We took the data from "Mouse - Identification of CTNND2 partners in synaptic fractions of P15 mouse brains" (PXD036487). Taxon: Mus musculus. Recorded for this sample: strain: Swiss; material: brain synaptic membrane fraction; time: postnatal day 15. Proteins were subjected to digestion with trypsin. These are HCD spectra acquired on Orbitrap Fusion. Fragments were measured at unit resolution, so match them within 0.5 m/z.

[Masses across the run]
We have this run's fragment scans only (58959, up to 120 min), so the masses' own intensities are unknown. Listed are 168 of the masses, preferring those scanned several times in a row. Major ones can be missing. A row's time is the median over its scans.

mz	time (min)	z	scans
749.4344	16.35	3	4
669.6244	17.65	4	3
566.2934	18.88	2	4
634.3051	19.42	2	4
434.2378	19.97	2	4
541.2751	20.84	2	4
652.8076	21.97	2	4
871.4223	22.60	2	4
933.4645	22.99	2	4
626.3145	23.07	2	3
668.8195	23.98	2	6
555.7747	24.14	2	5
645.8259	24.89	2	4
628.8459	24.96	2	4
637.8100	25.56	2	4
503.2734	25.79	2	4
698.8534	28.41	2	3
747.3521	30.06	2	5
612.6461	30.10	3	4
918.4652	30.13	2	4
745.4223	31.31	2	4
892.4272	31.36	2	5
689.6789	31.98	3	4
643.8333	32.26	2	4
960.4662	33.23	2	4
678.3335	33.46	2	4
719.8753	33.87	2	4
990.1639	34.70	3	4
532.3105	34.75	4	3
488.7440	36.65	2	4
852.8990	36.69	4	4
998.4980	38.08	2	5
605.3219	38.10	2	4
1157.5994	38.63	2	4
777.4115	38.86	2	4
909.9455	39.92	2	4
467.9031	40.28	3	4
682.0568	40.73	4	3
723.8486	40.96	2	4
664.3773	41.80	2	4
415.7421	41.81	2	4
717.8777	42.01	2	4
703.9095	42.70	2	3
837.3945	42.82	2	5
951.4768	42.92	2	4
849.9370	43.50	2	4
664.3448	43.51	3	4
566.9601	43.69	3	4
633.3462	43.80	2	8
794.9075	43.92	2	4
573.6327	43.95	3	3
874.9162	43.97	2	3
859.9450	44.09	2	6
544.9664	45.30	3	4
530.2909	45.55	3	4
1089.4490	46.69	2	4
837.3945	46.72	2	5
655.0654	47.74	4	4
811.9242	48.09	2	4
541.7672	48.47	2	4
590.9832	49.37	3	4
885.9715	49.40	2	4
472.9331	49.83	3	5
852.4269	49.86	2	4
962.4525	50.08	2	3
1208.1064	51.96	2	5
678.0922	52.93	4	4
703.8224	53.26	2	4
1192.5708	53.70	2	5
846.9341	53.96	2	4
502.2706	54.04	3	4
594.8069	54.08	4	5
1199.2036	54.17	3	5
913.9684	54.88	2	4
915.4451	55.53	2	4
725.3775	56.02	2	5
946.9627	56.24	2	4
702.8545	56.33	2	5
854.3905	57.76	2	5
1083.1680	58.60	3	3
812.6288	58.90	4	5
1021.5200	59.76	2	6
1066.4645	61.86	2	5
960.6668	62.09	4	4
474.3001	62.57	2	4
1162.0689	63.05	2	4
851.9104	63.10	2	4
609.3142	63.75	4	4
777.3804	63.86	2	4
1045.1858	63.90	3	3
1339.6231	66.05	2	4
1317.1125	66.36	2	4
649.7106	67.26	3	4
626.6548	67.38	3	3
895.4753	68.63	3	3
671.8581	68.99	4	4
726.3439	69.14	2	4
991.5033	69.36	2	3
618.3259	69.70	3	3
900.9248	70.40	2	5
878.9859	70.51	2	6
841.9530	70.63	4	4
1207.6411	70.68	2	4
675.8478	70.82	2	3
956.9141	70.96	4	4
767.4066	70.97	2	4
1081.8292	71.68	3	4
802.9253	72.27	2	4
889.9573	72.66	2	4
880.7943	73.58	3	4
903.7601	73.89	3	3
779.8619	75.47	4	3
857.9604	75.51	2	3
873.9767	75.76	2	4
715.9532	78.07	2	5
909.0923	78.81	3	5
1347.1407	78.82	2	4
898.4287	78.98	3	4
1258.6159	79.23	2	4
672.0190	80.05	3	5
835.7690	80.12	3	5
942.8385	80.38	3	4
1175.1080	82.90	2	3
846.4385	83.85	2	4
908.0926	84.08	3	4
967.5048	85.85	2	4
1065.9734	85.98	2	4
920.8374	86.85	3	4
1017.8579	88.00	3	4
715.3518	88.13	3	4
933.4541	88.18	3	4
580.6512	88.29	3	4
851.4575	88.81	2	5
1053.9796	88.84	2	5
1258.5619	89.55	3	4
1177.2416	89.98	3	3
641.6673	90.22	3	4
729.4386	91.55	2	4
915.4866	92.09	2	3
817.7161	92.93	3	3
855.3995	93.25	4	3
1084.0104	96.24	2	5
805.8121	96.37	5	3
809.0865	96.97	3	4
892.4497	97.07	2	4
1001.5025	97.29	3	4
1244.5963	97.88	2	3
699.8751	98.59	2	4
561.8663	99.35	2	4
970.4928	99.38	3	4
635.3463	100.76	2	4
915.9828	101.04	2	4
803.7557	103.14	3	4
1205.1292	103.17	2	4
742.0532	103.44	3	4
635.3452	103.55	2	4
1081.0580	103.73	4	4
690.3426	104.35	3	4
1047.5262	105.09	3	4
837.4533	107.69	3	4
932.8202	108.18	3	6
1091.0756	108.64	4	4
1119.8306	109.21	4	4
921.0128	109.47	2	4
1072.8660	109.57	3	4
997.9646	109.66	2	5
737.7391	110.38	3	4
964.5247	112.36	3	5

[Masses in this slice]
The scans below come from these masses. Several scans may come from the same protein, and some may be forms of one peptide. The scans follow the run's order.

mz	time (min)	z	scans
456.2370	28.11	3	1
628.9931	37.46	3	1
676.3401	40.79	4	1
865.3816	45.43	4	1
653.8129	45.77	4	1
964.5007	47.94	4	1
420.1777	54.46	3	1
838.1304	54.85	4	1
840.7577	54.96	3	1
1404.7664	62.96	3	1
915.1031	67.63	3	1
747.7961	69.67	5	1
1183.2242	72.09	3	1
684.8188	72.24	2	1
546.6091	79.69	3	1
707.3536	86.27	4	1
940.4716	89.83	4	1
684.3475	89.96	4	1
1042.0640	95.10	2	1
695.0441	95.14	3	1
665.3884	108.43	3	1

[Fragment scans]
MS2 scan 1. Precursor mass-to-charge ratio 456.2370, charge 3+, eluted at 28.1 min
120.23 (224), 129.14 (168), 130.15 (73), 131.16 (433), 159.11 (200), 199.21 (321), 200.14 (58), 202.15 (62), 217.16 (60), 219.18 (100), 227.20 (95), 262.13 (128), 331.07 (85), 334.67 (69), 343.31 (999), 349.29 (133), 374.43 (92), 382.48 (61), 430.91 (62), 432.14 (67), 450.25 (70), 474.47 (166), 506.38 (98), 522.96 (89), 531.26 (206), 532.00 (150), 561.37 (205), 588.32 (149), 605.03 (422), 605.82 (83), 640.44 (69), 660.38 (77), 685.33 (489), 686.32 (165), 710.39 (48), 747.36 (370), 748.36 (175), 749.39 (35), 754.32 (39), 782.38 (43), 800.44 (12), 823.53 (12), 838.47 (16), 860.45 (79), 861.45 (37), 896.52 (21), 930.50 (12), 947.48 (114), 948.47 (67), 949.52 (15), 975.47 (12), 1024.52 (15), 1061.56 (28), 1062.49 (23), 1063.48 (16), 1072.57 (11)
Interpreted peaks:
m/z 432.14: y3
m/z 561.37: y4
m/z 660.38: y5
m/z 331.07: y5(2+)
m/z 747.36: y6
m/z 374.43: y6(2+)
m/z 860.45: y7
m/z 430.91: y7(2+)
m/z 947.48: y8
m/z 474.47: y8(2+)
m/z 1061.56: y9
m/z 531.26: y9(2+)
m/z 605.03: y10(2+)
m/z 640.44: y11(2+)
m/z 159.11: b2
m/z 129.14: y1-18
m/z 131.16: a2
m/z 450.25: precursor-18(3+)
m/z 120.23: imm. F
m/z 748.36: y6 13C
m/z 861.45: y7 13C
m/z 948.47: y8 13C
m/z 1062.49: y9 13C
What it could be: {"SAFNSISVEREK": 0.99}

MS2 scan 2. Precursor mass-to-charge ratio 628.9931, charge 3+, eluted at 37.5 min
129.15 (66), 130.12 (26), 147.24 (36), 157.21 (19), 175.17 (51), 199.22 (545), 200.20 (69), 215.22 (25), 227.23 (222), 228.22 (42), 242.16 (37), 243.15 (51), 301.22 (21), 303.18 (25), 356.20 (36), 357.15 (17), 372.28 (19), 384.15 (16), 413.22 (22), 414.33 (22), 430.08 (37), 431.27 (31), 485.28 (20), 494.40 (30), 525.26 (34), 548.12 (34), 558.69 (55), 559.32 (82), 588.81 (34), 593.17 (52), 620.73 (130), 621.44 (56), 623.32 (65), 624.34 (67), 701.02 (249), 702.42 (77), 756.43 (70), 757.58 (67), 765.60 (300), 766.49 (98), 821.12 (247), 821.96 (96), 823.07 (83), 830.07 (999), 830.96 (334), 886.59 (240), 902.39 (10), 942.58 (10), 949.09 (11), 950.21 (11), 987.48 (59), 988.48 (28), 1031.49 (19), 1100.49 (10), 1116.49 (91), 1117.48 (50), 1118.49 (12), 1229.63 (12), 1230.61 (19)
Interpreted peaks:
m/z 175.17: y1
m/z 303.18: y2
m/z 559.32: y4
m/z 987.48: y8
m/z 494.40: y8(2+)
m/z 1116.49: y9
m/z 558.69: y9(2+)
m/z 1229.63: y10
m/z 701.02: y12(2+)
m/z 765.60: y13(2+)
m/z 830.07: y14(2+)
m/z 886.59: y15(2+)
m/z 227.23: b2
m/z 356.20: b3
m/z 485.28: b4
m/z 413.22: y3-18
m/z 756.43: y13-18(2+)
m/z 821.12: y14-18(2+)
m/z 199.22: a2
m/z 988.48: y8 13C
m/z 1117.48: y9 13C
What it could be: {"LLEEGNIEEAEVQKQR": 0.99}

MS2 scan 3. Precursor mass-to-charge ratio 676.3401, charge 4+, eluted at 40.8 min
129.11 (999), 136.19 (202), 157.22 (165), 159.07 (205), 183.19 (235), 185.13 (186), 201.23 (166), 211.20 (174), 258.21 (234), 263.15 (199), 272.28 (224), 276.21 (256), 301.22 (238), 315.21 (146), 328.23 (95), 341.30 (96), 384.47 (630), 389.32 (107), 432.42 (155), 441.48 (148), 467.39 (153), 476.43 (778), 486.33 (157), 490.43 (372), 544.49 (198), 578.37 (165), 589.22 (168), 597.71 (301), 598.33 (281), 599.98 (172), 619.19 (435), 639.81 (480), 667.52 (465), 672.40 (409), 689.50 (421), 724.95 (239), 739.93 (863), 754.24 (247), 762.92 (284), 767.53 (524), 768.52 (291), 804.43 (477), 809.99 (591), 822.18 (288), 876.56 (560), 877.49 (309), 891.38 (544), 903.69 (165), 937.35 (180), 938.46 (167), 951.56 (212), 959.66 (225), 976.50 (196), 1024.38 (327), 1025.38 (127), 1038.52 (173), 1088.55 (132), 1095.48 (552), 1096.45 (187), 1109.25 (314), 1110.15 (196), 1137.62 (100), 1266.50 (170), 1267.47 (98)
Interpreted peaks:
m/z 301.22: y3
m/z 767.53: y7
m/z 384.47: y7(2+)
m/z 951.56: y9
m/z 476.43: y9(2+)
m/z 598.33: y11(2+)
m/z 891.38: y17(2+)
m/z 1109.25: y22(2+)
m/z 276.21: b2
m/z 486.33: b4
m/z 389.32: b7(2+)
m/z 441.48: b13(3+)
m/z 754.24: b15(2+)
m/z 876.56: b17(2+)
m/z 1137.62: b22(2+)
m/z 129.11: y1-18
m/z 258.21: b2-18
m/z 959.66: b19-18(2+)
m/z 739.93: y22(3+) or y14-18(2+)
m/z 809.99: y24(3+) or b16-18(2+)
m/z 768.52: y7 13C
What it could be: {"KFPIPGHSGDLGDGEEDPSPIQKPGK": 0.90}

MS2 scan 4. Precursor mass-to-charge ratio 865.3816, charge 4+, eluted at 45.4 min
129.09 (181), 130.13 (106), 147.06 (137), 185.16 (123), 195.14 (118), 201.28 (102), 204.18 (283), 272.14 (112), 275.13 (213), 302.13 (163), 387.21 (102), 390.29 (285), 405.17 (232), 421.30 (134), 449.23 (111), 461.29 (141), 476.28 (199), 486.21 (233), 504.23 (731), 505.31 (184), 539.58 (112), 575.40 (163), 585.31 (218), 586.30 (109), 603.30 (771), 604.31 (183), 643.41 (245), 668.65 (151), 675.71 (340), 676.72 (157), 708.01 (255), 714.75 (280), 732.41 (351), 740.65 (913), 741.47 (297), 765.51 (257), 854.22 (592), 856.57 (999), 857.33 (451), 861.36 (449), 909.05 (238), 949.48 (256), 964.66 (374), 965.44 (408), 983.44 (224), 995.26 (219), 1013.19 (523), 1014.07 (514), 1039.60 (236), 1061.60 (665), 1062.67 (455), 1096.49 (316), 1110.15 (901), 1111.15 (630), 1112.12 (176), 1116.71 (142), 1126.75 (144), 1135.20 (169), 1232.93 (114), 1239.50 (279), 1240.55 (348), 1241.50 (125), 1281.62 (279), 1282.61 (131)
Interpreted peaks:
m/z 585.31: y10(2+)
m/z 964.66: y17(2+)
m/z 643.41: y17(3+)
m/z 1013.19: y18(2+)
m/z 675.71: y18(3+)
m/z 1061.60: y19(2+)
m/z 195.14: b2
m/z 204.18: b4(2+)
m/z 854.22: b8
m/z 983.44: b9
m/z 965.44: b9-18
m/z 1110.15: y20(2+) or b20(2+)
m/z 1240.55: y11 or b11
What it could be: {"GHPN[Deamidated]YGLNEEQPPPPPYSDQACGEEQPVRHD": 0.45, "GHPNYGLN[Deamidated]EEQPPPPPYSDQACGEEQPVRHD": 0.35}

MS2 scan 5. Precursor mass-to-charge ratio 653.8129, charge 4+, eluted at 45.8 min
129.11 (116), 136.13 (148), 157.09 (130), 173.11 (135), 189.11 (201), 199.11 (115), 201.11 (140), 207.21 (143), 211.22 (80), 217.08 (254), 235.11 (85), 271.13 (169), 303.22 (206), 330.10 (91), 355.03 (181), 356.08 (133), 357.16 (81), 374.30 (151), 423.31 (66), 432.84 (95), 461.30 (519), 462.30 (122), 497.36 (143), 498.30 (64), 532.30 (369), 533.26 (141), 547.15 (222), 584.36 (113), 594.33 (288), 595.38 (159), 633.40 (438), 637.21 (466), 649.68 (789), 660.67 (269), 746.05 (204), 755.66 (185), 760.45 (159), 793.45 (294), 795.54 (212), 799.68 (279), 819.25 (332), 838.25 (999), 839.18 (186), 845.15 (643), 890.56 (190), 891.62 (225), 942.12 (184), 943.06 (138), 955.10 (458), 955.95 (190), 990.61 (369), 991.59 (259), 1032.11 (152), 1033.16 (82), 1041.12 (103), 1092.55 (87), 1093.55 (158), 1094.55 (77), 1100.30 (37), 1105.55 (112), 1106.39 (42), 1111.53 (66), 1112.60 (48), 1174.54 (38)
Interpreted peaks:
m/z 303.22: y2
m/z 374.30: y3
m/z 461.30: y4
m/z 532.30: y5
m/z 633.40: y6
m/z 1093.55: y10
m/z 755.66: y19(3+)
m/z 235.11: b2
m/z 432.84: b7(2+)
m/z 760.45: b12(2+)
m/z 890.56: b14(2+)
m/z 594.33: b14(3+)
m/z 955.10: b15(2+)
m/z 637.21: b15(3+)
m/z 990.61: b16(2+)
m/z 1041.12: b17(2+)
m/z 157.09: y1-18
m/z 217.08: b2-18
m/z 1032.11: b17-18(2+)
m/z 207.21: a2
m/z 649.68: precursor-18(4+)
m/z 136.13: imm. Y
m/z 462.30: y4 13C
m/z 533.26: y5 13C
m/z 1094.55: y10 13C
What it could be: {"AYNHHIQELQREMEEATASAQR": 0.99}

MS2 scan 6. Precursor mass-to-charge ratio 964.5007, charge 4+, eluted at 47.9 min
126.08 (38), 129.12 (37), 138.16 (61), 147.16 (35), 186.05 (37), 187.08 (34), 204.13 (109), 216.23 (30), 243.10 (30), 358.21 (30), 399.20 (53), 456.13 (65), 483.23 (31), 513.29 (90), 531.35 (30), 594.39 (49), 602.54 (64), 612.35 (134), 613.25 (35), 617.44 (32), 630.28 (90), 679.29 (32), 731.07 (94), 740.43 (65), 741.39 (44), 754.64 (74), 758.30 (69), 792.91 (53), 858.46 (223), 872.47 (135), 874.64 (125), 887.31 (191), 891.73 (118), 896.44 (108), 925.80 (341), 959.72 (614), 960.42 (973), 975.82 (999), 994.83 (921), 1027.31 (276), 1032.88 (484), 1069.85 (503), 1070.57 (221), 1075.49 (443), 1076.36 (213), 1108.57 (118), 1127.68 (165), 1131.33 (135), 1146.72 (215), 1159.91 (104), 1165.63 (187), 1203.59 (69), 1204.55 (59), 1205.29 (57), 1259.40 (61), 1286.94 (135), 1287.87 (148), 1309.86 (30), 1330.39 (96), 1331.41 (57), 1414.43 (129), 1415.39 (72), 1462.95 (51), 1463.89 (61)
Interpreted peaks:
m/z 147.16: y1
m/z 731.07: y20(3+)
m/z 1131.33: y21(2+)
m/z 754.64: y21(3+)
m/z 1286.94: y24(2+)
m/z 858.46: y24(3+)
m/z 1330.39: y25(2+)
m/z 887.31: y25(3+)
m/z 1414.43: y27(2+)
m/z 1462.95: y28(2+)
m/z 975.82: y28(3+)
m/z 994.83: y29(3+)
m/z 1032.88: y30(3+)
m/z 1075.49: y31(3+)
m/z 1108.57: y32(3+)
m/z 1127.68: y33(3+)
m/z 1146.72: y34(3+)
m/z 1165.63: y35(3+)
m/z 216.23: b3
m/z 531.35: b8
m/z 630.28: b9
m/z 758.30: b10
m/z 872.47: b11
m/z 399.20: b6-18
m/z 456.13: b7-18
m/z 513.29: b8-18
m/z 612.35: b9-18
m/z 891.73: y16(2+) or b21-18(2+)
m/z 959.72: precursor-18(4+)
m/z 613.25: b9-18 13C
What it could be: {"AGSGSGGGVQNGPPASPTLAHEAAPLPSGRPRPTTNLFTK at M+2": 0.95}

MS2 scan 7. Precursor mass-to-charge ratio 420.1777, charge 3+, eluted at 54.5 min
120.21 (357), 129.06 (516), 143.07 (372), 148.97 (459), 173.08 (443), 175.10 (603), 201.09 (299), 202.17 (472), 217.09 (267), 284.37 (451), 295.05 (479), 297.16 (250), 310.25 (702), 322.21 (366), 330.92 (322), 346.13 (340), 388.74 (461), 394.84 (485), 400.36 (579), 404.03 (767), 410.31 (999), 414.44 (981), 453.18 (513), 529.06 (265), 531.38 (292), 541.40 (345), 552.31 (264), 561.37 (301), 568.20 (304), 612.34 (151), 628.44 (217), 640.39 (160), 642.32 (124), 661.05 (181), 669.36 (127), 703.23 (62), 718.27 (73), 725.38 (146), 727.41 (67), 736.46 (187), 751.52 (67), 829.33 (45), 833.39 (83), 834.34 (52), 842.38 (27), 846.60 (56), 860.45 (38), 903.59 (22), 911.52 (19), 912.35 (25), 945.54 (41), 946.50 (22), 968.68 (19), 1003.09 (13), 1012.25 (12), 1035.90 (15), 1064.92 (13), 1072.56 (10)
Interpreted peaks: no assignments
What it could be: no peptide assigned

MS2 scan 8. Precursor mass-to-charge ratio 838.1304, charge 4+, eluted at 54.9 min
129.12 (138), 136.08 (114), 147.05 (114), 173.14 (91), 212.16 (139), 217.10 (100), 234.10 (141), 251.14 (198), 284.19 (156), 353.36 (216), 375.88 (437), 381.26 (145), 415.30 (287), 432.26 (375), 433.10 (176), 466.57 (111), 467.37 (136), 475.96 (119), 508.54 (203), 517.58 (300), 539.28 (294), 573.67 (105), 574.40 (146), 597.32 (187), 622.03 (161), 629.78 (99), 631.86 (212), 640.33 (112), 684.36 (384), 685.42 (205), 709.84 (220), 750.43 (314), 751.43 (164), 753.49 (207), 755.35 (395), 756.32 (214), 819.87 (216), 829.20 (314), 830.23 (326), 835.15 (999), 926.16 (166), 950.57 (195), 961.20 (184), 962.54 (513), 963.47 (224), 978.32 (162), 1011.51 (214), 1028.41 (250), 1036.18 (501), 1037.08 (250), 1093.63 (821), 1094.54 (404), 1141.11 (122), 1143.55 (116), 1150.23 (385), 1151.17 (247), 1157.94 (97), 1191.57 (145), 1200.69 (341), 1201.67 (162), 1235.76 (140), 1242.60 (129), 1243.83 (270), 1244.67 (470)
Interpreted peaks:
m/z 147.05: y1
m/z 234.10: y2
m/z 381.26: y3
m/z 597.32: y5
m/z 684.36: y6
m/z 755.35: y7
m/z 1028.41: y10
m/z 1143.55: y11
m/z 962.54: y18(2+)
m/z 1036.18: y19(2+)
m/z 1093.63: y20(2+)
m/z 1150.23: y21(2+)
m/z 1200.69: y22(2+)
m/z 251.14: b2
m/z 539.28: b5
m/z 750.43: b7
m/z 375.88: b7(2+)
m/z 432.26: b8(2+)
m/z 950.57: b9
m/z 475.96: b9(2+)
m/z 640.33: b12(2+)
m/z 129.12: y1-18
m/z 217.10: y2-17
m/z 1141.11: y21-18(2+)
m/z 1191.57: y22-18(2+)
m/z 136.08: imm. Y
m/z 685.42: y6 13C
m/z 751.43: b7 13C
m/z 756.32: y7 13C
What it could be: {"LHSSNPNLSTLDFGEEKSYSDGSEASSEFSK": 0.99}

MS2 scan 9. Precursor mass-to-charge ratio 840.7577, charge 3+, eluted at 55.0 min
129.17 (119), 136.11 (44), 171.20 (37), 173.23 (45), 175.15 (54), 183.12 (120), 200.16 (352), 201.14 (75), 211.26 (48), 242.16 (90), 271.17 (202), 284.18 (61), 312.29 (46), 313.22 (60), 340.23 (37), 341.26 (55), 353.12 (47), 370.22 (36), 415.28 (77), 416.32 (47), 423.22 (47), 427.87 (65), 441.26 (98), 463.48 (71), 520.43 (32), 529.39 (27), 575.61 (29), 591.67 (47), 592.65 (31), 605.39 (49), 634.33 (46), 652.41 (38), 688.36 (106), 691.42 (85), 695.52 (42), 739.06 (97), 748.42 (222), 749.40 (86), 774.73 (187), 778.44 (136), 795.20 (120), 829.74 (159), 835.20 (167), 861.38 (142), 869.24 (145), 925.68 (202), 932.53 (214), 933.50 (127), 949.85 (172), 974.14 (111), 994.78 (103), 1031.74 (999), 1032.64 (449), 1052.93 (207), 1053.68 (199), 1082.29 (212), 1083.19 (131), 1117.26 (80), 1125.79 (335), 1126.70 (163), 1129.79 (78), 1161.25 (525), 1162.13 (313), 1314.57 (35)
Interpreted peaks:
m/z 175.15: y1
m/z 634.33: y6
m/z 691.42: y7
m/z 748.42: y8
m/z 861.38: y9
m/z 932.53: y10
m/z 869.24: y17(2+)
m/z 925.68: y18(2+)
m/z 1031.74: y20(2+)
m/z 688.36: y20(3+)
m/z 1082.29: y21(2+)
m/z 1125.79: y22(2+)
m/z 1161.25: y23(2+)
m/z 774.73: y23(3+)
m/z 200.16: b2
m/z 271.17: b3
m/z 136.11: b3(2+)
m/z 795.20: b15(2+)
m/z 974.14: y19-18(2+)
m/z 183.12: b2-17
m/z 340.23: b4-18
m/z 341.26: b4-17
m/z 441.26: b5-18
m/z 749.40: y8 13C
m/z 933.50: y10 13C
What it could be: {"AQASTPDLGHSSWHLALGGGTVTTR": 0.99}

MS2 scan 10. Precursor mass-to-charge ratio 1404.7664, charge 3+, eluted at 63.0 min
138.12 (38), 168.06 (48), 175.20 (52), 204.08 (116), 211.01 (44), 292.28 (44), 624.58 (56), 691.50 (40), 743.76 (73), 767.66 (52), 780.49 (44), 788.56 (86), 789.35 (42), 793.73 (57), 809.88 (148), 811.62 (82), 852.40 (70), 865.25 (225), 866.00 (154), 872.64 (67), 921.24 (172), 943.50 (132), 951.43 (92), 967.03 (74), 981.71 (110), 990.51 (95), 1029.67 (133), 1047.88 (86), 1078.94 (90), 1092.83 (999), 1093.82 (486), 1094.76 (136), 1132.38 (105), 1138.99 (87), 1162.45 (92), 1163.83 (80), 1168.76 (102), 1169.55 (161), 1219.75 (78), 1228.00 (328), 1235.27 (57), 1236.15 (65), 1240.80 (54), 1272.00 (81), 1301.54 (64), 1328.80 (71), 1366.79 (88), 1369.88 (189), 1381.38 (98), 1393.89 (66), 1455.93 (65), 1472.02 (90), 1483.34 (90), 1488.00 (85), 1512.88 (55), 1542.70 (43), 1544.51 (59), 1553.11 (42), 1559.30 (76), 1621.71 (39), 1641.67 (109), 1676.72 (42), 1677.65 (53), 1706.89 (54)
Interpreted peaks: no assignments
What it could be: unassigned

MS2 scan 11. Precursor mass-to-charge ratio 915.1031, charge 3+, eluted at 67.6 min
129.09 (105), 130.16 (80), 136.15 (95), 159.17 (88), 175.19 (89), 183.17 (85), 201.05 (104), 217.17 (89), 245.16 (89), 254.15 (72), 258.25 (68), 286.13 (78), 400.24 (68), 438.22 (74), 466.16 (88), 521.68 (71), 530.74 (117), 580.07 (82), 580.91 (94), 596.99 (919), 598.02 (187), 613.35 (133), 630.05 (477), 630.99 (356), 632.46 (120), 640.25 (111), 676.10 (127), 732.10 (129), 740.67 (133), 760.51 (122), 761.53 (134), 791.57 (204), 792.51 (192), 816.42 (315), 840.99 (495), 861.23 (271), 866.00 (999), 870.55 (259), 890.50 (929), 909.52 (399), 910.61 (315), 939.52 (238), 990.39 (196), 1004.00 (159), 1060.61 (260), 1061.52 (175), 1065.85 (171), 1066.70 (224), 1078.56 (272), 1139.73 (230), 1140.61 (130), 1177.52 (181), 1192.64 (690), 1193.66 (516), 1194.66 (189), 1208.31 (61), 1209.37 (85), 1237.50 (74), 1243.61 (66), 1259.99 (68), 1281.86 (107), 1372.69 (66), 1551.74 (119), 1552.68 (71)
Interpreted peaks:
m/z 939.52: y8
m/z 1192.64: y11
m/z 596.99: y11(2+)
m/z 632.46: y12(2+)
m/z 676.10: y13(2+)
m/z 1065.85: y21(2+)
m/z 1139.73: y22(2+)
m/z 1208.31: y23(2+)
m/z 466.16: b4
m/z 613.35: b5
m/z 740.67: b14(2+)
m/z 1551.74: b15
m/z 129.09: y1-18
m/z 286.13: y2-17
m/z 438.22: a4
m/z 760.51: b6 or y22(3+)
m/z 1078.56: b10 or y10-17
m/z 1177.52: b11 or b23(2+)
m/z 909.52: precursor-18(3+)
m/z 1193.66: y11 13C
m/z 1552.68: b15 13C
What it could be: {"DVNHFFSGSSVTDSAPGVFESVSSRK": 0.90}

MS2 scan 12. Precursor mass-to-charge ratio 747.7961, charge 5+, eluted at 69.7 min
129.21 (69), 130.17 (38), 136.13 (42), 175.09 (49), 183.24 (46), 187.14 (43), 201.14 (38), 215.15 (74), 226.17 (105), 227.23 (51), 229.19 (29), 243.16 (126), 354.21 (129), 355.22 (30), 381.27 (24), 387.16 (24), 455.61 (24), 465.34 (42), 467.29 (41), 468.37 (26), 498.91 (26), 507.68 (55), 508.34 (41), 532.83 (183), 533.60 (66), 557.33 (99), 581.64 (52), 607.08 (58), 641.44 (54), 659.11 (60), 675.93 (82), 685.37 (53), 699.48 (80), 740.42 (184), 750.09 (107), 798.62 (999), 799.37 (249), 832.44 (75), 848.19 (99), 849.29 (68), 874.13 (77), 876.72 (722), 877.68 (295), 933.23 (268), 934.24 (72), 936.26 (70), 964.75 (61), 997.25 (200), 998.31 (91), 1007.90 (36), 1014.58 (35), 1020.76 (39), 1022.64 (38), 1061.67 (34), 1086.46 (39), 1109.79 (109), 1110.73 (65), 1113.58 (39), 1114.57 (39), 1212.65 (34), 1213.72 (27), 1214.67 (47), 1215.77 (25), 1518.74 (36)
Interpreted peaks:
m/z 175.09: y1
m/z 699.48: y13(2+)
m/z 750.09: y14(2+)
m/z 798.62: y15(2+)
m/z 848.19: y16(2+)
m/z 876.72: y17(2+)
m/z 933.23: y18(2+)
m/z 997.25: y19(2+)
m/z 1109.79: y21(2+)
m/z 740.42: y21(3+)
m/z 243.16: b2
m/z 832.44: b7
m/z 465.34: b8(2+)
m/z 1113.58: b10
m/z 557.33: b10(2+)
m/z 1212.65: b11
m/z 607.08: b11(2+)
m/z 226.17: b2-17
m/z 1014.58: a9
m/z 1213.72: b11 13C
What it could be: {"LEGEFKQPIAVSSMPQQIGVPTSSLTQVVHSAGRR": 0.99}

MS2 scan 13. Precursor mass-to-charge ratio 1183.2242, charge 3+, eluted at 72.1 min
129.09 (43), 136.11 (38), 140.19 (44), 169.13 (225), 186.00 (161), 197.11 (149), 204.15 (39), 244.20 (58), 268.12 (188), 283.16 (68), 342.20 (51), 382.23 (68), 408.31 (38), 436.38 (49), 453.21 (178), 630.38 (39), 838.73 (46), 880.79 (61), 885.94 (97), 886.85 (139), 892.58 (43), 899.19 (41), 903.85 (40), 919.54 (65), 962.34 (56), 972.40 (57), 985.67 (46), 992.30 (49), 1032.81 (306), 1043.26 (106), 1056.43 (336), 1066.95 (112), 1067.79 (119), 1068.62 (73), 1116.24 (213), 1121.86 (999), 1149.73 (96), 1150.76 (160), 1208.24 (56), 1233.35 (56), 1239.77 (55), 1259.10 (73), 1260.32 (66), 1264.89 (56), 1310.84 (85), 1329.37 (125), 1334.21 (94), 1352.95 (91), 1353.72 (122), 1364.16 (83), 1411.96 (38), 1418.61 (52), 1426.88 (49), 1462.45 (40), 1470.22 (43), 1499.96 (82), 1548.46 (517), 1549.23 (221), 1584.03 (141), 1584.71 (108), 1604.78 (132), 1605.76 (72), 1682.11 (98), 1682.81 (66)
Interpreted peaks:
m/z 244.20: y2
m/z 204.15: y3(2+)
m/z 919.54: y8
m/z 1310.84: y22(2+)
m/z 1499.96: y25(2+)
m/z 1548.46: y26(2+)
m/z 1032.81: y26(3+)
m/z 1584.03: y27(2+)
m/z 1056.43: y27(3+)
m/z 1682.11: y29(2+)
m/z 1121.86: y29(3+)
m/z 186.00: b2
m/z 283.16: b3
m/z 382.23: b4
m/z 453.21: b5
m/z 129.09: y1-18
m/z 169.13: b2-17
m/z 880.79: b16-18(2+)
m/z 136.11: imm. Y
What it could be: {"GQPVAPYNTTQFLMDDHDQEEPDLKTGLYPK": 0.90}

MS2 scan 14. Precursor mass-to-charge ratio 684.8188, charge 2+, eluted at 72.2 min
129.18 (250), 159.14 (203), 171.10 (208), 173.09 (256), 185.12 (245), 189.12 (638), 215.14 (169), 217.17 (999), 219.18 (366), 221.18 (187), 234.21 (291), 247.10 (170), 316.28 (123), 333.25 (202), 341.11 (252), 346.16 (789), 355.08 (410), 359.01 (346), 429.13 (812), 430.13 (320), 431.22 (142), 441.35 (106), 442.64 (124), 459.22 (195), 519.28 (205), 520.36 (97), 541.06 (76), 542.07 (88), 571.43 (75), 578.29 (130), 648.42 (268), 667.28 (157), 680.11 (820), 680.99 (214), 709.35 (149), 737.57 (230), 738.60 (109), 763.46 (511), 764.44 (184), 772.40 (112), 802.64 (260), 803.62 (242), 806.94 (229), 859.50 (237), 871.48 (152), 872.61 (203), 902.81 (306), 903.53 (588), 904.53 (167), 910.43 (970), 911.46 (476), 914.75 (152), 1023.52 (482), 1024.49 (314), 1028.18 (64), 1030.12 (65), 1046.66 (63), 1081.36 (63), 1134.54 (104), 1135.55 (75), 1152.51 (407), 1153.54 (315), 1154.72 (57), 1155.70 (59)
Interpreted peaks:
m/z 234.21: y2
m/z 333.25: y3
m/z 519.28: y4
m/z 648.42: y5
m/z 763.46: y6
m/z 910.43: y7
m/z 1023.52: y8
m/z 1152.51: y9
m/z 217.17: b2
m/z 346.16: b3
m/z 459.22: b4
m/z 129.18: y1-18
m/z 441.35: b4-18
m/z 189.12: a2
m/z 578.29: a5
m/z 159.14: imm. W
m/z 764.44: y6 13C
m/z 911.46: y7 13C
m/z 1024.49: y8 13C
m/z 1153.54: y9 13C
What it could be: {"SEELFDEWVSK": 0.99}

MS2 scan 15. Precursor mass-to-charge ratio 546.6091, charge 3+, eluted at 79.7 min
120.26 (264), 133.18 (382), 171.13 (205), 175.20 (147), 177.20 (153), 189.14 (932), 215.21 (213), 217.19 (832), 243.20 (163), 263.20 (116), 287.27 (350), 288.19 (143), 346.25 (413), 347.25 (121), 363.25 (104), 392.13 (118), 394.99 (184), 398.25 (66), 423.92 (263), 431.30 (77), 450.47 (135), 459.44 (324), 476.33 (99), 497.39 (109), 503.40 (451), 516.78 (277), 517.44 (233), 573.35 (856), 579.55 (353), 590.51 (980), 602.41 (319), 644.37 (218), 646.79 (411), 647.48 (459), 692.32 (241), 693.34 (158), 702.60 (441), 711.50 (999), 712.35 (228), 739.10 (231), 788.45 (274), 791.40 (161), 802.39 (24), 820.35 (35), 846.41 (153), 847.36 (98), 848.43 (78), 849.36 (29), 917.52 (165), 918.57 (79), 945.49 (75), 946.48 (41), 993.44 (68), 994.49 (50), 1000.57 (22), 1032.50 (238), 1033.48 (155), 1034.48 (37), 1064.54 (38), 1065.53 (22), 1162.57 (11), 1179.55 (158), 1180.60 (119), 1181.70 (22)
Against scan 14, the neutral mass is about 269.18 Da heavier. Recurring here: that scan's b2 and b3. Moved by the same mass: scan 14's y2 to 503.40 (y4 here), y3 to 602.41 (y5 here), y4 to 788.45 (y6 here), y5 to 917.52 (y7 here), y6 to 1032.50 (y8 here).
Interpreted peaks:
m/z 175.20: y1
m/z 503.40: y4
m/z 602.41: y5
m/z 788.45: y6
m/z 394.99: y6(2+)
m/z 917.52: y7
m/z 459.44: y7(2+)
m/z 1032.50: y8
m/z 516.78: y8(2+)
m/z 1179.55: y9
m/z 590.51: y9(2+)
m/z 646.79: y10(2+)
m/z 711.50: y11(2+)
m/z 217.19: b2
m/z 346.25: b3
m/z 398.25: y3-18
m/z 450.47: y7-18(2+)
m/z 189.14: a2
m/z 431.30: a4
m/z 120.26: imm. F
m/z 918.57: y7 13C
m/z 1033.48: y8 13C
m/z 1180.60: y9 13C
What it could be: {"SEELFDEWVSKLR": 0.99}

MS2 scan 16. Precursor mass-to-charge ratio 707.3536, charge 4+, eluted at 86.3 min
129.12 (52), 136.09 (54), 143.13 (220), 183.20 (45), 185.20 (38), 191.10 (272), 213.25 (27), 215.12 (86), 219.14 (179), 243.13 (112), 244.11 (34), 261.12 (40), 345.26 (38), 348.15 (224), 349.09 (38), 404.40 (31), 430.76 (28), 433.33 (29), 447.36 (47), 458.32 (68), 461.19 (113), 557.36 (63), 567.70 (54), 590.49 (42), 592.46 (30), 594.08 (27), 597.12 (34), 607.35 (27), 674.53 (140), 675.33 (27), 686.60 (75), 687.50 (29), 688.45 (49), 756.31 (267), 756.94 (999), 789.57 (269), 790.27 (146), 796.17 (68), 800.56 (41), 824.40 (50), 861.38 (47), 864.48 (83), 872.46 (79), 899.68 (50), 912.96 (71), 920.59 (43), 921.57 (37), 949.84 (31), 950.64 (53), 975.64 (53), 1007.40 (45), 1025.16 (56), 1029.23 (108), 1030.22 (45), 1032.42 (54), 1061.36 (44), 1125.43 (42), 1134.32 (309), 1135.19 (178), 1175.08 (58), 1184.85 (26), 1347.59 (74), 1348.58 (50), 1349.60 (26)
Interpreted peaks:
m/z 261.12: y2
m/z 447.36: y3
m/z 430.76: y6(2+)
m/z 1032.42: y8
m/z 1347.59: y11
m/z 674.53: y11(2+)
m/z 1029.23: y18(2+)
m/z 1134.32: y20(2+)
m/z 756.31: y20(3+)
m/z 219.14: b2
m/z 348.15: b3
m/z 461.19: b4
m/z 824.40: b16(2+)
m/z 129.12: y1-18
m/z 243.13: y2-18
m/z 191.10: a2
m/z 864.48: y23-18(3+) or y23-17(3+)
m/z 1348.58: y11 13C
What it could be: {"SMEIVPIGTTHVTLPAFGDHFEWNK": 0.99}

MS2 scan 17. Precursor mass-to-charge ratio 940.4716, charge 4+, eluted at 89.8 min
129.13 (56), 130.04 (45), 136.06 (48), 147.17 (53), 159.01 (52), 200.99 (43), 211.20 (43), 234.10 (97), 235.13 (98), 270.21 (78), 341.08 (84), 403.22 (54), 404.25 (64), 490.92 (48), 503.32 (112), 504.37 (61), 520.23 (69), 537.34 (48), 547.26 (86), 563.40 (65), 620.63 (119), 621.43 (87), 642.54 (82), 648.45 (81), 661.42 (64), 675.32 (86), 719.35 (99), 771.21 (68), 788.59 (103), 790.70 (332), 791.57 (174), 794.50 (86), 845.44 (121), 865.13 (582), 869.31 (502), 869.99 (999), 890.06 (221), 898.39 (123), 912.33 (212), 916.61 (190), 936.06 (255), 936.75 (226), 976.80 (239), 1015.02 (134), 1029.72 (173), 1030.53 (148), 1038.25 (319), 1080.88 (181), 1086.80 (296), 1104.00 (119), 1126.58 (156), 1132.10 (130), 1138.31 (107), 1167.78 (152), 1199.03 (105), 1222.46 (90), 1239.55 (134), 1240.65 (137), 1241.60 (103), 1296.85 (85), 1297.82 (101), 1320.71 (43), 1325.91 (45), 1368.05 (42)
Interpreted peaks:
m/z 147.17: y1
m/z 234.10: y2
m/z 404.25: y4
m/z 503.32: y5
m/z 675.32: y7
m/z 788.59: y8
m/z 563.40: y11(2+)
m/z 642.54: y13(2+)
m/z 916.61: y19(2+)
m/z 1086.80: y22(2+)
m/z 1296.85: y26(2+)
m/z 865.13: y26(3+)
m/z 976.80: y29(3+)
m/z 1126.58: y33(3+)
m/z 520.23: b5
m/z 648.45: b6
m/z 719.35: b7
m/z 1167.78: b11
m/z 661.42: b13(2+)
m/z 794.50: b15(2+)
m/z 845.44: b25(3+)
m/z 1138.31: b34(3+)
m/z 129.13: y1-18
m/z 1038.25: b19(2+) or y31(3+)
m/z 936.06: precursor-18(4+)
What it could be: {"GLDPHQALFGMPGEHLNLFGGASEGTSHLLGDVGLSK": 0.99}

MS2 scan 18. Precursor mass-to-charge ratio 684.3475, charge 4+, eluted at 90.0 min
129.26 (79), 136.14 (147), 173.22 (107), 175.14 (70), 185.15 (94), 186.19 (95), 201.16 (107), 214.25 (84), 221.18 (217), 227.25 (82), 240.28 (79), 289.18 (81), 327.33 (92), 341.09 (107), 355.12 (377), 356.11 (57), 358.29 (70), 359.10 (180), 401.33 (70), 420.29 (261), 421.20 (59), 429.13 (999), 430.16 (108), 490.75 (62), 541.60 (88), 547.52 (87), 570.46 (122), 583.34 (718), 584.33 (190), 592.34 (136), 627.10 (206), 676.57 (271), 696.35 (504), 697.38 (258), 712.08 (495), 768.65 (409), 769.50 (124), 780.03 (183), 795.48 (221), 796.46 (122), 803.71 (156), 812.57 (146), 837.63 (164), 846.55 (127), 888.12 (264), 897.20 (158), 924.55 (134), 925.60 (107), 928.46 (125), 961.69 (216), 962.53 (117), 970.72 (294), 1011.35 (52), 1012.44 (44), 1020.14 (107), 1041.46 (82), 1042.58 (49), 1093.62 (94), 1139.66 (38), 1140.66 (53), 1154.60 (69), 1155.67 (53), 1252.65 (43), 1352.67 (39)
Interpreted peaks:
m/z 175.14: y1
m/z 289.18: y2
m/z 420.29: y3
m/z 583.34: y4
m/z 696.35: y5
m/z 795.48: y6
m/z 924.55: y7
m/z 1139.66: b10
m/z 570.46: b10(2+)
m/z 1252.65: b11
m/z 627.10: b11(2+)
m/z 676.57: b12(2+)
m/z 712.08: b13(2+)
m/z 768.65: b14(2+)
m/z 970.72: b18(2+)
m/z 1020.14: b19(2+)
m/z 897.20: b17-18(2+)
m/z 961.69: b18-18(2+)
m/z 136.14: imm. Y
m/z 421.20: y3 13C
m/z 584.33: y4 13C
m/z 697.38: y5 13C
m/z 796.46: y6 13C
What it could be: {"MFLDHTGSHLLVALSSTEVLYMNR": 0.99}

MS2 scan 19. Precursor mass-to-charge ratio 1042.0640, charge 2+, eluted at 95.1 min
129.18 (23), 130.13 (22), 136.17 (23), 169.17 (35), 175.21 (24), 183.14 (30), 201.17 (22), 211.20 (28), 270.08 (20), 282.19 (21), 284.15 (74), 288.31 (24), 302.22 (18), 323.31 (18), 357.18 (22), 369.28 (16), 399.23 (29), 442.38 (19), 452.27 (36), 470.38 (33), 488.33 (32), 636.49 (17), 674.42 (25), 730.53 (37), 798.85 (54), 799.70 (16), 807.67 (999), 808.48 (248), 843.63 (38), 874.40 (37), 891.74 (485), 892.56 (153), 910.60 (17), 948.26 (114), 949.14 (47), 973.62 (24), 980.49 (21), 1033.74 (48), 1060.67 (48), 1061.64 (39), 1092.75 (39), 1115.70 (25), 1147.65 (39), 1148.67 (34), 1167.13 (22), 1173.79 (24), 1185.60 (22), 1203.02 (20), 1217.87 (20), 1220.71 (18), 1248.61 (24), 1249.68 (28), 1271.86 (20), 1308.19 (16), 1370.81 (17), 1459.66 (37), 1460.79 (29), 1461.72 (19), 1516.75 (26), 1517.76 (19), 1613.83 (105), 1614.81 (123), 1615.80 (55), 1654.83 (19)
Interpreted peaks:
m/z 175.21: y1
m/z 288.31: y2
m/z 488.33: y4
m/z 674.42: y5
m/z 874.40: y7
m/z 973.62: y8
m/z 1060.67: y9
m/z 1147.65: y10
m/z 1248.61: y11
m/z 1459.66: y13
m/z 730.53: y13(2+)
m/z 1516.75: y14
m/z 1613.83: y15
m/z 807.67: y15(2+)
m/z 891.74: y17(2+)
m/z 948.26: y18(2+)
m/z 302.22: b3
m/z 399.23: b4
m/z 284.15: b3-18
m/z 452.27: b5-18
m/z 1061.64: y9 13C
m/z 1148.67: y10 13C
m/z 1460.79: y13 13C
m/z 1517.76: y14 13C
m/z 1614.81: y15 13C
What it could be: {"TSLPAPGPNTSSVSLWSILR": 0.99}

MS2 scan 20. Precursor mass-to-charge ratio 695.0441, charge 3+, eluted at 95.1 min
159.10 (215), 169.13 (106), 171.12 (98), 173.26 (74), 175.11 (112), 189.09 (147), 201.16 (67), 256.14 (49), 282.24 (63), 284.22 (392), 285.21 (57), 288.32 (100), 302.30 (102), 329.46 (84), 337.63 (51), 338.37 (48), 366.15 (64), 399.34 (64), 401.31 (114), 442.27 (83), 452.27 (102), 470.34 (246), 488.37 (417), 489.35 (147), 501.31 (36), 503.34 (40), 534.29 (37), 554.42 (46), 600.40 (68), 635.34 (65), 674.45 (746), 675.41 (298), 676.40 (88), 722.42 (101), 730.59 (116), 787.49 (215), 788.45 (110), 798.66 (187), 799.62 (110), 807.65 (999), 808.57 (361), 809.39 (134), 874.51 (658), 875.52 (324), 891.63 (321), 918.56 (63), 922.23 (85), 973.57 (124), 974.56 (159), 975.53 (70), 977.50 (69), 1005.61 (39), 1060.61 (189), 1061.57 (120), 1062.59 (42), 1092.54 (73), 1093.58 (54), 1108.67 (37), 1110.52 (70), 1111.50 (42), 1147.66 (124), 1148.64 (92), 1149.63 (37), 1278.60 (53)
Same neutral mass as scan 19, in a different charge state and at about the same time. Shared peaks include that scan's y5, y7, y8, y9, y10, y13(2+), y15(2+) and y17(2+).
Interpreted peaks:
m/z 175.11: y1
m/z 288.32: y2
m/z 401.31: y3
m/z 201.16: y3(2+)
m/z 488.37: y4
m/z 674.45: y5
m/z 337.63: y5(2+)
m/z 787.49: y6
m/z 874.51: y7
m/z 973.57: y8
m/z 1060.61: y9
m/z 1147.66: y10
m/z 730.59: y13(2+)
m/z 807.65: y15(2+)
m/z 891.63: y17(2+)
m/z 189.09: b2
m/z 302.30: b3
m/z 399.34: b4
m/z 1110.52: b12
m/z 171.12: b2-18
m/z 452.27: b5-18
m/z 918.56: b10-18
m/z 1005.61: b11-18
m/z 503.34: b11-18(2+)
m/z 1092.54: b12-18
m/z 1278.60: b14-18
m/z 442.27: a5
m/z 284.22: b3-18 or b6(2+)
m/z 470.34: b5 or y4-18
m/z 798.66: b16(2+) or y15-18(2+)
m/z 159.10: imm. W
m/z 489.35: y4 13C
m/z 675.41: y5 13C
m/z 788.45: y6 13C
m/z 875.52: y7 13C
m/z 1061.57: y9 13C
m/z 1093.58: b12-18 13C
m/z 1111.50: b12 13C
m/z 1148.64: y10 13C
What it could be: {"TSLPAPGPNTSSVSLWSILR": 0.99}

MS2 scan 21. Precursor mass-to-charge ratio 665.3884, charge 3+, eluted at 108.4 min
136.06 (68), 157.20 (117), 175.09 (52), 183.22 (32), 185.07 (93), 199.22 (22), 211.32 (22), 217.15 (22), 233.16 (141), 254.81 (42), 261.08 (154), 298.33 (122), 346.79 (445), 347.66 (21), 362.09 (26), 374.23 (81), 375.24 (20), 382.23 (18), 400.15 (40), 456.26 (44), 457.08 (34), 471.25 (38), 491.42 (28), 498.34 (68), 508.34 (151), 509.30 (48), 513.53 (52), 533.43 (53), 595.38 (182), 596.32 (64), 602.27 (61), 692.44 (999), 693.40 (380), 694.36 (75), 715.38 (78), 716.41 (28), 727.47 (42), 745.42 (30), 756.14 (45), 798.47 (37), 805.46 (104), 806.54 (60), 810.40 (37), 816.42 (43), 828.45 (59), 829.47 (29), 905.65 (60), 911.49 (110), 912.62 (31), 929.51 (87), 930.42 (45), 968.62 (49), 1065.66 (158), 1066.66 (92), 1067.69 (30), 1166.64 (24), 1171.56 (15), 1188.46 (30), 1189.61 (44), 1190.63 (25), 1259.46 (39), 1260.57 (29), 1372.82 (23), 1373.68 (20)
Interpreted peaks:
m/z 175.09: y1
m/z 498.34: y4
m/z 595.38: y5
m/z 298.33: y5(2+)
m/z 692.44: y6
m/z 346.79: y6(2+)
m/z 805.46: y7
m/z 968.62: y8
m/z 1065.66: y9
m/z 533.43: y9(2+)
m/z 1166.64: y10
m/z 905.65: y16(2+)
m/z 185.07: b2
m/z 400.15: b4
m/z 471.25: b5
m/z 602.27: b6
m/z 715.38: b7
m/z 828.45: b8
m/z 929.51: b9
m/z 1189.61: b11
m/z 382.23: b4-18
m/z 810.40: b8-18
m/z 911.49: b9-18
m/z 456.26: b9-18(2+)
m/z 157.20: a2 or y1-18
m/z 136.06: imm. Y
m/z 596.32: y5 13C
m/z 693.40: y6 13C
m/z 716.41: b7 13C
m/z 806.54: y7 13C
m/z 829.47: b8 13C
m/z 912.62: b9-18 13C
m/z 930.42: b9 13C
m/z 1066.66: y9 13C
m/z 1190.63: b11 13C
What it could be: {"ALSQAMLLTPYLPPPLLR": 0.99}

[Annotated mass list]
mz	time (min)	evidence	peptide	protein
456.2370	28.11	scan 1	SAFNSISVEREK	Osbpl3
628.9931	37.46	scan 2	LLEEGNIEEAEVQKQR	Osbpl3
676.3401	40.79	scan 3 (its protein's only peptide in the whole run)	KFPIPGHSGDLGDGEEDPSPIQKPGK	Grip1 (rests on one peptide)
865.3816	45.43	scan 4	GHPN[Deamidated]YGLNEEQPPPPPYSDQACGEEQPVRHD (only a guess)	RIKEN cDNA 2410002F23 gene (Q3TE80), if the peptide is right
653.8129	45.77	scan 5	AYNHHIQELQREMEEATASAQR	Vps18
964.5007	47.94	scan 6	AGSGSGGGVQNGPPASPTLAHEAAPLPSGRPRPTTNLFTK at M+2	Mark4
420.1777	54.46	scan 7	no label	-
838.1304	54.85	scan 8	LHSSNPNLSTLDFGEEKSYSDGSEASSEFSK	Osbpl3
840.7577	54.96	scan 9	AQASTPDLGHSSWHLALGGGTVTTR	Gpatch1
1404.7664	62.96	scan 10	no label	-
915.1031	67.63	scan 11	DVNHFFSGSSVTDSAPGVFESVSSRK	Osbpl3
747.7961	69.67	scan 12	LEGEFKQPIAVSSMPQQIGVPTSSLTQVVHSAGRR	Wnk1
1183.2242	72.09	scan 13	GQPVAPYNTTQFLMDDHDQEEPDLKTGLYPK	Hexim1
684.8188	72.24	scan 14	SEELFDEWVSK	Osbpl3
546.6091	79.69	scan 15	SEELFDEWVSKLR	Osbpl3
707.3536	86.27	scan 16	SMEIVPIGTTHVTLPAFGDHFEWNK	Osbpl3
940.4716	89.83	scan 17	GLDPHQALFGMPGEHLNLFGGASEGTSHLLGDVGLSK	Gpatch1
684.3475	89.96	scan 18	MFLDHTGSHLLVALSSTEVLYMNR	Vps18
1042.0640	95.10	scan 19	TSLPAPGPNTSSVSLWSILR	Osbpl3
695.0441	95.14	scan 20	TSLPAPGPNTSSVSLWSILR	Osbpl3
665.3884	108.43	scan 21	ALSQAMLLTPYLPPPLLR	Letmd1

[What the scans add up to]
- Scans 1, 2, 8, 11, 14, 15, 16, 19 and 20: 8 peptides of Oxysterol-binding protein-related protein 3 (Osbpl3, Q9DBS9). These scans cover residues 129-141, 157-182, 269-299, 317-328, 482-501, 629-653 and 784-799 of its 855 residues.
- Scans 5 and 18: 2 peptides of Vacuolar protein sorting-associated protein 18 homolog (Vps18, Q8R307). These scans cover residues 103-126 and 811-832 of its 973 residues.
- Scans 9 and 17: 2 peptides of G patch domain-containing protein 1 (Gpatch1, Q9DBM1). These scans cover residues 240-276 and 475-499 of its 930 residues.